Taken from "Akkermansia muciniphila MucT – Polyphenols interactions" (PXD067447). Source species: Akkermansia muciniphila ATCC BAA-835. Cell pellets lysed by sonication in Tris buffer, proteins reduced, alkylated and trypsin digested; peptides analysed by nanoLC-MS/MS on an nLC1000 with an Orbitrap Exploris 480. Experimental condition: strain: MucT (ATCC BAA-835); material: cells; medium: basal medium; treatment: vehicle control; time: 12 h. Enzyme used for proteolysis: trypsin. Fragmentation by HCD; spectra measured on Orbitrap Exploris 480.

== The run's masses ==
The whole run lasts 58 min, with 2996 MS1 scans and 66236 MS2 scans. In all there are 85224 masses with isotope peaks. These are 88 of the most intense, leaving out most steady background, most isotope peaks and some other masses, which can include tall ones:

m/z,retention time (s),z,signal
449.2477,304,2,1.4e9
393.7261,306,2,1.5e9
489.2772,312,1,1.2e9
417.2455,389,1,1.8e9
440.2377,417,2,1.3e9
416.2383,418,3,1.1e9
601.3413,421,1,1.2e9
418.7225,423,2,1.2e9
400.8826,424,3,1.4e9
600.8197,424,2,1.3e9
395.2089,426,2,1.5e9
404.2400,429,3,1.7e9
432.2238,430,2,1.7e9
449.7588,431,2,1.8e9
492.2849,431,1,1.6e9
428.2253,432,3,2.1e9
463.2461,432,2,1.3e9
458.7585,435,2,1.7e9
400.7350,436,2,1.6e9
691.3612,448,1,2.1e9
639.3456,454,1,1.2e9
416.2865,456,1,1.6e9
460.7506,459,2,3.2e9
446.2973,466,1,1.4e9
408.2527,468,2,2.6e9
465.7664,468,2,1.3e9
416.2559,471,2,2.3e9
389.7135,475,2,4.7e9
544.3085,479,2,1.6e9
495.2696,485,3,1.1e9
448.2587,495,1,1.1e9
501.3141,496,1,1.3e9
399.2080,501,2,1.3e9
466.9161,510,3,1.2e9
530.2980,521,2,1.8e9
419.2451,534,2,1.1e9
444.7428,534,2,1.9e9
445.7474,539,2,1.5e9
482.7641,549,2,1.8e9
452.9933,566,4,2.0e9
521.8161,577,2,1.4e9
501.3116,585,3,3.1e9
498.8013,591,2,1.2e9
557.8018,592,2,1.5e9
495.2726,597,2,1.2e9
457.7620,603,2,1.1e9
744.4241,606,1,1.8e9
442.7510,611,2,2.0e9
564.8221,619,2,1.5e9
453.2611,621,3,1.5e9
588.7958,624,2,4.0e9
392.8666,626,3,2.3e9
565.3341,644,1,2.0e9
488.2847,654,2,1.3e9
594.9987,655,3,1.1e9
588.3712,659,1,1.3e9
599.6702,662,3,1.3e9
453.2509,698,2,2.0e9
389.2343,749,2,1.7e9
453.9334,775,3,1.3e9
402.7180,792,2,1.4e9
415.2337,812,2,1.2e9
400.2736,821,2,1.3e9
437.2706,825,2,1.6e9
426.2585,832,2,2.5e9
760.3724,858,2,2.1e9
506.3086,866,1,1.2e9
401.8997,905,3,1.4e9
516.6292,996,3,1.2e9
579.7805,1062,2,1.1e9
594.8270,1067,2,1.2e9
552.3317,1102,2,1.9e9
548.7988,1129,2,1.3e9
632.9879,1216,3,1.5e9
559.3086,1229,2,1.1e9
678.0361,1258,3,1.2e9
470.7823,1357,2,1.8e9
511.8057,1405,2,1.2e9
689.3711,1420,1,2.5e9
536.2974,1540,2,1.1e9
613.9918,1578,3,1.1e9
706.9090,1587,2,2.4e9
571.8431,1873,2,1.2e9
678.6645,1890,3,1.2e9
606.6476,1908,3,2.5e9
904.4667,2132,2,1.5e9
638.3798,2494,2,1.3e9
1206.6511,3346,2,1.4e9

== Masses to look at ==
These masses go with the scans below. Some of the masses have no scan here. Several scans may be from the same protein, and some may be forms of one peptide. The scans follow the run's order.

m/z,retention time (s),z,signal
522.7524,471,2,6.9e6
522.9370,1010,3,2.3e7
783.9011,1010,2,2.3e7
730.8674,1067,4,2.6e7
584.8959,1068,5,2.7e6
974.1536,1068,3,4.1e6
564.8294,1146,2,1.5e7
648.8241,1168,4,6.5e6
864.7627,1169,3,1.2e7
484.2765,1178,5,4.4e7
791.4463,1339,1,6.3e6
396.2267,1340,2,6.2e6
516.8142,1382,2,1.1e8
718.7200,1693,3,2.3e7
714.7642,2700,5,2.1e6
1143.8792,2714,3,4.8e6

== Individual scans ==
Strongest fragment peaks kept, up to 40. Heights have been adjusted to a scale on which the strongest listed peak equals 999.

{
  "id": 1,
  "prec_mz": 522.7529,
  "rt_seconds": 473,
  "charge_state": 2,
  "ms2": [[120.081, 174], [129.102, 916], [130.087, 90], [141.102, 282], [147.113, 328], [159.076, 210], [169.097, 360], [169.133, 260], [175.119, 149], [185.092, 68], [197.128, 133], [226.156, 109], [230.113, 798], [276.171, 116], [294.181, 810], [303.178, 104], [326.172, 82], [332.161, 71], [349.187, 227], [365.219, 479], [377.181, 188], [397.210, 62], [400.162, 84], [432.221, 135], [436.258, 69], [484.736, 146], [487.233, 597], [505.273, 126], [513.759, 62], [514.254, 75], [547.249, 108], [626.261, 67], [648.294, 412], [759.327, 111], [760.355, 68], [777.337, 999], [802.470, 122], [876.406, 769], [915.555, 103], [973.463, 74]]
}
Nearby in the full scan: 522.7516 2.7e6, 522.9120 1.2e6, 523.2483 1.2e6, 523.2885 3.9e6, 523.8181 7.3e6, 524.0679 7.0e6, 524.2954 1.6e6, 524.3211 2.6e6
Sequence: APVETDEQR
Match probability: 99%
Also possible: none found
Protein: Tetratricopeptide TPR_2 repeat protein (Amuc_0544, B2UP12)
Matched peaks:
y1: 175.119
y2: 303.178
y3: 432.221
y4: 547.249
y5: 648.294
y6: 777.337
y7: 876.406
y8: 973.463
y8 2+: 487.233
b2: 169.097
b4: 397.210
y6-H2O: 759.327
a2: 141.102
int. PV-CO: 169.133
int. PV: 197.128
int. PVE: 326.172

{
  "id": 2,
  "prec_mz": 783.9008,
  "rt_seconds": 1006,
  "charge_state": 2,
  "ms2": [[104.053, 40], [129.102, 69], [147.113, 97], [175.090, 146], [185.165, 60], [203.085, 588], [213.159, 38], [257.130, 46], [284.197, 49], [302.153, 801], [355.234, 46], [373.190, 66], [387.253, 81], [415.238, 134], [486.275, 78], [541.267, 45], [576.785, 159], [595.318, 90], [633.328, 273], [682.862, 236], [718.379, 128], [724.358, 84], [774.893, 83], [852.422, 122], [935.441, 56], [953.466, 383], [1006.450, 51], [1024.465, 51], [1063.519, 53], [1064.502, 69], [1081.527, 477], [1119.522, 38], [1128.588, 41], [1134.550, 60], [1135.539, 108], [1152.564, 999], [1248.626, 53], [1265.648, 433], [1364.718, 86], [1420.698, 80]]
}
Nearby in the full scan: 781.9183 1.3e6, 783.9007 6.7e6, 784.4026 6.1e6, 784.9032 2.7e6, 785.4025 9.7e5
Sequence: MAVIAQTQERYEK
Match probability: 99%
Also possible: none found
Protein: Tetratricopeptide TPR_2 repeat protein (Amuc_0544, B2UP12)
Matched peaks:
y1: 147.113
y4: 595.318
y5: 724.358
y6: 852.422
y7: 953.466
y8: 1081.527
y8 2+: 541.267
y9: 1152.564
y9 2+: 576.785
y10: 1265.648
y10 2+: 633.328
y11: 1364.718
y11 2+: 682.862
y12 2+: 718.379
b2: 203.085
b3: 302.153
b4: 415.238
b5: 486.275
b10: 1128.588
b12: 1420.698
y1-H2O: 129.102
y8-H2O: 1063.519
y8-NH3: 1064.502
y9-H2O: 1134.550
y9-NH3: 1135.539
y10-NH3: 1248.626
a2: 175.090
precursor-H2O 2+: 774.893
int. VI-CO: 185.165
int. VI: 213.159
int. AVI: 284.197
int. AVIA: 355.234
imm(M): 104.053

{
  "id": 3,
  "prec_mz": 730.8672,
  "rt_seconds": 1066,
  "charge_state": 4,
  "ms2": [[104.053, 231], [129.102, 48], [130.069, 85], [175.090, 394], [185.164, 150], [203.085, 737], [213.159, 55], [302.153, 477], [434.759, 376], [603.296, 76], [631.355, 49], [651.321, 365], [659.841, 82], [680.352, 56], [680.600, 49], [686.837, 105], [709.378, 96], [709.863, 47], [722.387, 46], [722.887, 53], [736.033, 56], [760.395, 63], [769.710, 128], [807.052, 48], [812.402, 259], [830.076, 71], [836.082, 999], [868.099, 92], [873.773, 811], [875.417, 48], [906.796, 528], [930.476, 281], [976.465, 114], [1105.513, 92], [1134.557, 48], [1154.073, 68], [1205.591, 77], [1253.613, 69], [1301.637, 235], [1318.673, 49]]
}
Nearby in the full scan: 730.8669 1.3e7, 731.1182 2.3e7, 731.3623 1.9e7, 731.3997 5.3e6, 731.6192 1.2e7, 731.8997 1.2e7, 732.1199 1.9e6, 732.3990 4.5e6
Compared with scan 2, this peptide measures about 1353.65 Da heavier. The peaks in common include that scan's b2 and b3. Moved by the same mass, divided by the ion's charge: scan 2's y9 2+ to 1253.613 (y21 2+ here).
Sequence: MAVIAQTQERYEKAPVETDEQRAEK
Match probability: 99%
Also possible: none found
Protein: Tetratricopeptide TPR_2 repeat protein (Amuc_0544, B2UP12)
Matched peaks:
y5: 631.355
y6: 760.395
y7: 875.417
y8: 976.465
y9: 1105.513
y11: 1301.637
y11 2+: 651.321
y12 2+: 686.837
y18 3+: 736.033
y19 2+: 1154.073
y19 3+: 769.710
y20 3+: 812.402
y21 2+: 1253.613
y21 3+: 836.082
y22 3+: 873.773
y23 3+: 906.796
y23 4+: 680.352
y24 3+: 930.476
b2: 203.085
b3: 302.153
y1-H2O: 129.102
y2-NH3 2+: 130.069
a2: 175.090
int. VI-CO: 185.164
int. VI: 213.159
imm(M): 104.053
y23 4+ M+1: 680.600

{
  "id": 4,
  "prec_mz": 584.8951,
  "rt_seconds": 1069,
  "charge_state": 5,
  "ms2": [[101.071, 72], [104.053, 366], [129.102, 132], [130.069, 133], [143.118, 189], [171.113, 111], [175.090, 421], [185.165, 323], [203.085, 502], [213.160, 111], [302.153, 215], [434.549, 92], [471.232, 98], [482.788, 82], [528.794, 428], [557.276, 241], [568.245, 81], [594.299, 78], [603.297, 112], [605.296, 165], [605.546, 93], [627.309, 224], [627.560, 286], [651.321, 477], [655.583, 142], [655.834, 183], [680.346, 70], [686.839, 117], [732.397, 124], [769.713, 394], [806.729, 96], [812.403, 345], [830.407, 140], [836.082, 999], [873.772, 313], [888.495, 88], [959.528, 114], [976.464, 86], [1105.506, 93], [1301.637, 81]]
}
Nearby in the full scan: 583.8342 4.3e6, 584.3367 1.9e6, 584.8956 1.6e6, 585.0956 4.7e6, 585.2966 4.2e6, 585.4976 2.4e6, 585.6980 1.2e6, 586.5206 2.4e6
The same neutral mass as scan 3, at another charge and at about the same time. The peaks in common include scan 3's y9, y11, y11 2+, y12 2+, y19 3+, y20 3+, y21 3+ and y22 3+.
Sequence: MAVIAQTQERYEKAPVETDEQRAEK
Match probability: 90%
Also possible: none found
Protein: Tetratricopeptide TPR_2 repeat protein (Amuc_0544, B2UP12)
Matched peaks:
y8: 976.464
y9: 1105.506
y11: 1301.637
y11 2+: 651.321
y11 3+: 434.549
y12 2+: 686.839
y19 3+: 769.713
y20 3+: 812.403
y21 3+: 836.082
y22 3+: 873.772
b2: 203.085
b3: 302.153
b21 3+: 806.729
y1-H2O: 129.102
y2-NH3 2+: 130.069
a2: 175.090
int. AV-CO: 143.118
int. AV: 171.113
int. VI-CO: 185.165
int. VI: 213.160
imm(Q): 101.071
imm(M): 104.053

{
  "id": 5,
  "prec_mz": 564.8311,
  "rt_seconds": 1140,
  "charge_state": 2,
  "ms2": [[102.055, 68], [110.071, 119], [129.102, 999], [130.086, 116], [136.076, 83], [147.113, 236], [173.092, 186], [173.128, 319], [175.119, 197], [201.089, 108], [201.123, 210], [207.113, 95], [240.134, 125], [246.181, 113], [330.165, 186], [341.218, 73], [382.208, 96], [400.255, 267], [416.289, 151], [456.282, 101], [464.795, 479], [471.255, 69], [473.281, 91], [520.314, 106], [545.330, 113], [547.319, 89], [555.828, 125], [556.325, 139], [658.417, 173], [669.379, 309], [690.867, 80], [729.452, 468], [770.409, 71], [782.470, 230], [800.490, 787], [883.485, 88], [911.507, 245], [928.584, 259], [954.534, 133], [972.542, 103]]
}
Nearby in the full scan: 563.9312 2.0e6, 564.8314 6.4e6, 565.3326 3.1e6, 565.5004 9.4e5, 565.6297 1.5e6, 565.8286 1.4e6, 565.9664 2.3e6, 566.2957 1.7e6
Sequence: AEKAALEGLVK
Match probability: 90%
Also possible: none found
Protein: Tetratricopeptide TPR_2 repeat protein (Amuc_0544, B2UP12)
Matched peaks:
y1: 147.113
y2: 246.181
y4: 416.289
y5: 545.330
y6: 658.417
y7: 729.452
y8: 800.490
y9: 928.584
y9 2+: 464.795
b2: 201.089
b5: 471.255
b8: 770.409
b9: 883.485
y1-H2O: 129.102
y1-NH3: 130.086
y8-H2O: 782.470
y9-NH3 2+: 456.282
y10-H2O 2+: 520.314
b4-H2O: 382.208
a2: 173.092
precursor-H2O 2+: 555.828
precursor-NH3 2+: 556.325
imm(E): 102.055

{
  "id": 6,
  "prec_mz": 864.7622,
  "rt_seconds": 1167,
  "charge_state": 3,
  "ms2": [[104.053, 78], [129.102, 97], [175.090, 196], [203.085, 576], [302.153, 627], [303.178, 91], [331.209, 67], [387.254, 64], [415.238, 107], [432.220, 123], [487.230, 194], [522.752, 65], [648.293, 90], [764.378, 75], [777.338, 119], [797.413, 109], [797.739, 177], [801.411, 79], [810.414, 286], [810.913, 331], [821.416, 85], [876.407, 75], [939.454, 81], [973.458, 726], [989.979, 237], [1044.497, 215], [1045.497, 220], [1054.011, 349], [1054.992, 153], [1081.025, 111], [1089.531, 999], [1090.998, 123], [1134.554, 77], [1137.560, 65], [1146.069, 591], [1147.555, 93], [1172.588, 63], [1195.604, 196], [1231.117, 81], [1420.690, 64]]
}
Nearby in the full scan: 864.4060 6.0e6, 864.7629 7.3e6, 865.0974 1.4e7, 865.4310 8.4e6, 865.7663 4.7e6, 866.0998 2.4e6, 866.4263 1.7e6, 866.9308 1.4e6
Against scan 4, this peptide measures about 328.17 Da lighter. The peaks in common include scan 4's b2 and b3. Moved by the same mass, divided by the ion's charge: scan 4's y8 to 648.293 (y5 here), y9 to 777.338 (y6 here), y11 to 973.458 (y8 here), y11 2+ to 487.230 (y8 2+ here), y12 2+ to 522.752 (y9 2+ here).
Sequence: MAVIAQTQERYEKAPVETDEQR
Match probability: 99%
Also possible: none found
Protein: Tetratricopeptide TPR_2 repeat protein (Amuc_0544, B2UP12)
Matched peaks:
y2: 303.178
y3: 432.220
y5: 648.293
y6: 777.338
y7: 876.407
y8: 973.458
y8 2+: 487.230
y9: 1044.497
y9 2+: 522.752
y10: 1172.588
y15 2+: 939.454
y16 2+: 989.979
y17 2+: 1054.011
y18 2+: 1089.531
y19 2+: 1146.069
y19 3+: 764.378
y20 2+: 1195.604
y21 2+: 1231.117
b2: 203.085
b3: 302.153
b4: 415.238
b12: 1420.690
b14 2+: 810.414
b19 2+: 1081.025
y17-NH3 2+: 1045.497
y19-NH3 2+: 1137.560
b14-H2O 2+: 801.411
a2: 175.090
imm(M): 104.053
b14 2+ M+1: 810.913

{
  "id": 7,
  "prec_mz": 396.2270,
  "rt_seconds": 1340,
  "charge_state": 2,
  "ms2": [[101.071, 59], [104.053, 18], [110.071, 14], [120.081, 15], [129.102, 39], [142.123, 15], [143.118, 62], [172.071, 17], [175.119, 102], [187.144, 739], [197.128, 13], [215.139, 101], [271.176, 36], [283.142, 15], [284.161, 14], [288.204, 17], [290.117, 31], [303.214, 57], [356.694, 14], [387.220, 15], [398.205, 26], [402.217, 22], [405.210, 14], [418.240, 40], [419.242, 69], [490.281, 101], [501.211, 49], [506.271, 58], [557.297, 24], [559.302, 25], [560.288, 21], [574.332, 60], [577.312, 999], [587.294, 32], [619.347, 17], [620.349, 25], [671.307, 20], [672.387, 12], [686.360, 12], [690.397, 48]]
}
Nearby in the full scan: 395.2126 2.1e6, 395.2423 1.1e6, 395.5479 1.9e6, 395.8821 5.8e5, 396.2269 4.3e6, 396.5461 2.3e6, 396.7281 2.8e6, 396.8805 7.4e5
Sequence: TLSAMLR
Match probability: 99%
Also possible: none found
Protein: Tetratricopeptide TPR_2 repeat protein (Amuc_0544, B2UP12)
Matched peaks:
y1: 175.119
y2: 288.204
y3: 419.242
y4: 490.281
y5: 577.312
y6: 690.397
b2: 215.139
y2-NH3: 271.176
y3-NH3: 402.217
y5-H2O: 559.302
y5-NH3: 560.288
y6-H2O: 672.387
b2-H2O: 197.128
b3-H2O: 284.161
a2: 187.144
precursor-H2O 2+: 387.220
int. SAM: 290.117
imm(M): 104.053

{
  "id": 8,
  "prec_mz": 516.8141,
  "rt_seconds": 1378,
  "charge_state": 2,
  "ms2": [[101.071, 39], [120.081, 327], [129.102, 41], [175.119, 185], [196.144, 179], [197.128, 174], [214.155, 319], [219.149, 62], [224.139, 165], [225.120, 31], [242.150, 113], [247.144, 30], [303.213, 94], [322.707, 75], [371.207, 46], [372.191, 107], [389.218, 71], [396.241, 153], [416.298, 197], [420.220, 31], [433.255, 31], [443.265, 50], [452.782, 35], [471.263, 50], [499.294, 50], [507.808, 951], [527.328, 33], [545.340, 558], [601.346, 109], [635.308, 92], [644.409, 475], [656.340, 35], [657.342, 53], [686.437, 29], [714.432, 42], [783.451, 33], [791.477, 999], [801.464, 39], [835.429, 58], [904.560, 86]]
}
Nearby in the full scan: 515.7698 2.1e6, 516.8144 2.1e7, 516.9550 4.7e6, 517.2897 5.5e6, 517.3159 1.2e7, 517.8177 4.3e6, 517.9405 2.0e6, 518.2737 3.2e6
Sequence: QLFVELKR
Match probability: 99%
Also possible: none found
Protein: Tetratricopeptide TPR_2 repeat protein (Amuc_0544, B2UP12)
Matched peaks:
y1: 175.119
y2: 303.213
y3: 416.298
y4: 545.340
y5: 644.409
y5 2+: 322.707
y6: 791.477
y6 2+: 396.241
y7: 904.560
y7 2+: 452.782
b2: 242.150
b3: 389.218
y4-H2O: 527.328
b2-H2O: 224.139
b3-H2O: 371.207
b3-NH3: 372.191
b4-NH3: 471.263
a1: 101.071
a2: 214.155
precursor-H2O 2+: 507.808
int. FV-CO: 219.149
int. FV: 247.144
imm(F): 120.081
Probably co-isolated: RIYPAISLSQSGTR, charge 3, m/z 516.96; its peaks: y4 420.220, b3 433.255, b5 601.346, y6 635.308, b6 714.432, b7 801.464, y8 835.429

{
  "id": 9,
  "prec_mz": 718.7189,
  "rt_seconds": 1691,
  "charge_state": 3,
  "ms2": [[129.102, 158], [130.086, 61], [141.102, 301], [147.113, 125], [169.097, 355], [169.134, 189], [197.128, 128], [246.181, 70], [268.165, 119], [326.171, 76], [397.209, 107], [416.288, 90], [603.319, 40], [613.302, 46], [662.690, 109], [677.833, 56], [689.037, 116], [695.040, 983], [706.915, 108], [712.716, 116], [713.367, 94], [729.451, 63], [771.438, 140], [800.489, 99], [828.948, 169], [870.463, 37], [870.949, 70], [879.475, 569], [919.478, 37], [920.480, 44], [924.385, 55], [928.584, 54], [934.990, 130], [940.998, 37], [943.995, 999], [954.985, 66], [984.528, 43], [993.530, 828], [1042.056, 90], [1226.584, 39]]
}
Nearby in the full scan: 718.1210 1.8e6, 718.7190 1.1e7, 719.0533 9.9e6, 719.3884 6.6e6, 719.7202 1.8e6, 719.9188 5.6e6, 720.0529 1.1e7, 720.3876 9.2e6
Relative to scan 5, the neutral mass is about 1025.49 Da heavier. The peaks in common include that scan's y1, y2, y4, y7, y8 and y9.
Sequence: APVETDEQRAEKAALEGLVK
Match probability: 99%
Also possible: none found
Protein: Tetratricopeptide TPR_2 repeat protein (Amuc_0544, B2UP12)
Matched peaks:
y1: 147.113
y2: 246.181
y4: 416.288
y7: 729.451
y8: 800.489
y9: 928.584
y13 2+: 706.915
y14 2+: 771.438
y15 2+: 828.948
y16 2+: 879.475
y17 2+: 943.995
y18 2+: 993.530
y18 3+: 662.690
y19 2+: 1042.056
y19 3+: 695.040
b2: 169.097
b3: 268.165
b4: 397.209
b12 2+: 677.833
b18 2+: 954.985
y1-H2O: 129.102
y1-NH3: 130.086
y16-H2O 2+: 870.463
y17-H2O 2+: 934.990
y18-H2O 2+: 984.528
a2: 141.102
precursor-H2O 3+: 712.716
int. PV-CO: 169.134
int. PV: 197.128
int. PVE: 326.171

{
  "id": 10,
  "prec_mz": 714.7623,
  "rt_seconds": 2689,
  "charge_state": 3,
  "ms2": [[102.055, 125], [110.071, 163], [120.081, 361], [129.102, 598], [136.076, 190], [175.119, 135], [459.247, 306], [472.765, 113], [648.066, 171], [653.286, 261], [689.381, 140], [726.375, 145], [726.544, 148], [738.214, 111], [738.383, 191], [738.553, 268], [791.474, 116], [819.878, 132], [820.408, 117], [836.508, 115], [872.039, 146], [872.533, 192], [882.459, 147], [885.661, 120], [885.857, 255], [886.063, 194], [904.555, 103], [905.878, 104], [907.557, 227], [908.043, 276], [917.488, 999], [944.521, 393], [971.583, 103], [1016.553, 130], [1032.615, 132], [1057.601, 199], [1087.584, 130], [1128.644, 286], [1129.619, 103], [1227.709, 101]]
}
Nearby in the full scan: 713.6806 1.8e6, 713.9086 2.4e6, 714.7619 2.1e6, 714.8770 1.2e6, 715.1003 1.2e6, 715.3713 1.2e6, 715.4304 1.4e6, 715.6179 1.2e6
Against scan 8, the neutral mass is about 1109.65 Da heavier. Recurring here: that scan's y1, y6 and y7.
Sequence: AEKAALEGLVKQLFVELKR
Match probability: 90%
Also possible: none found
Protein: Tetratricopeptide TPR_2 repeat protein (Amuc_0544, B2UP12)
Matched peaks:
y1: 175.119
y6: 791.474
y7: 904.555
y8: 1032.615
y14 2+: 836.508
y15 2+: 872.039
y16 2+: 907.557
y17 2+: 971.583
y17 3+: 648.066
imm(E): 102.055
imm(F): 120.081
y15 2+ M+1: 872.533
Probably co-isolated: TRLPLDTFIAVPQEAFGLR, charge 3, m/z 715.40; its peaks: b8 944.521, y9 1016.553, b9 1057.601, y10 1087.584, b10 1128.644, b11 1227.709

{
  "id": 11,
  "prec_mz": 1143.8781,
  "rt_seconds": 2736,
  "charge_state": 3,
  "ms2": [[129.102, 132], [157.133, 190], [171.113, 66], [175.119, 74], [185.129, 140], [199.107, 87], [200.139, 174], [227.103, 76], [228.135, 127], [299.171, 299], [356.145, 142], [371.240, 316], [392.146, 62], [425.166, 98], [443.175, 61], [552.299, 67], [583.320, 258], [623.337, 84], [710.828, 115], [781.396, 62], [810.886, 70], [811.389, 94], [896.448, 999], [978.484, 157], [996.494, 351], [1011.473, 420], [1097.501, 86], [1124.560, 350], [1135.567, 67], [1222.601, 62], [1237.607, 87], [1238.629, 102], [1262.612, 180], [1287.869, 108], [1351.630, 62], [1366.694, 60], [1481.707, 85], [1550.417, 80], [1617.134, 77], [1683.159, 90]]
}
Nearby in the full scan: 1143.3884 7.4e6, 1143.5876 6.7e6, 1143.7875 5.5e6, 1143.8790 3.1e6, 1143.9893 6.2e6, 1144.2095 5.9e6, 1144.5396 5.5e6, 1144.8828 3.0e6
Sequence: LGMHLAGTSQPEESISYFDEILDPSEPDPVR
Match probability: 99%
Also possible: none found
Protein: Tetratricopeptide TPR_2 repeat protein (Amuc_0544, B2UP12)
Matched peaks:
y1: 175.119
y3: 371.240
y5: 583.320
y8: 896.448
y9: 1011.473
y10: 1124.560
y12: 1366.694
y13: 1481.707
b2: 171.113
b5: 552.299
b6: 623.337
b8: 781.396
b10: 996.494
b12: 1222.601
b13: 1351.630
b10-H2O: 978.484
b14-H2O 2+: 710.828
b16-H2O 2+: 810.886
b16-NH3 2+: 811.389
int. LA-CO: 157.133
int. LA: 185.129
int. PE-CO: 199.107
int. PE: 227.103
int. PEE: 356.145
int. FDE: 392.146
int. PEES: 443.175

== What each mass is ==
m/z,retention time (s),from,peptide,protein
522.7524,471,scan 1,APVETDEQR,Tetratricopeptide TPR_2 repeat protein (B2UP12)
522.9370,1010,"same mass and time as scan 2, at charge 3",MAVIAQTQERYEK,Tetratricopeptide TPR_2 repeat protein (B2UP12)
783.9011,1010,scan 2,MAVIAQTQERYEK,Tetratricopeptide TPR_2 repeat protein (B2UP12)
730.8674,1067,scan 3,MAVIAQTQERYEKAPVETDEQRAEK,Tetratricopeptide TPR_2 repeat protein (B2UP12)
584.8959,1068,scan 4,MAVIAQTQERYEKAPVETDEQRAEK,Tetratricopeptide TPR_2 repeat protein (B2UP12)
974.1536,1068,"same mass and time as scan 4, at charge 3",MAVIAQTQERYEKAPVETDEQRAEK,Tetratricopeptide TPR_2 repeat protein (B2UP12)
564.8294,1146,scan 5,AEKAALEGLVK,Tetratricopeptide TPR_2 repeat protein (B2UP12)
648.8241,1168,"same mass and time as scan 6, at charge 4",MAVIAQTQERYEKAPVETDEQR,Tetratricopeptide TPR_2 repeat protein (B2UP12)
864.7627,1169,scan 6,MAVIAQTQERYEKAPVETDEQR,Tetratricopeptide TPR_2 repeat protein (B2UP12)
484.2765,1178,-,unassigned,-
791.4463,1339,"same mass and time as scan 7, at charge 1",TLSAMLR,Tetratricopeptide TPR_2 repeat protein (B2UP12)
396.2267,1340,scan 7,TLSAMLR,Tetratricopeptide TPR_2 repeat protein (B2UP12)
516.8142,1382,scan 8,QLFVELKR,Tetratricopeptide TPR_2 repeat protein (B2UP12)
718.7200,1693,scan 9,APVETDEQRAEKAALEGLVK,Tetratricopeptide TPR_2 repeat protein (B2UP12)
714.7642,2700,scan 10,AEKAALEGLVKQLFVELKR,Tetratricopeptide TPR_2 repeat protein (B2UP12)
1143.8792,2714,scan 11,LGMHLAGTSQPEESISYFDEILDPSEPDPVR,Tetratricopeptide TPR_2 repeat protein (B2UP12)

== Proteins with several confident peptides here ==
- Scans 1, 2, 3, 4, 5, 6, 7, 8, 9, 10 and 11: 10 peptides of Tetratricopeptide TPR_2 repeat protein (Amuc_0544, B2UP12). These scans cover residues 757-804 and 819-849 of its 1077 residues.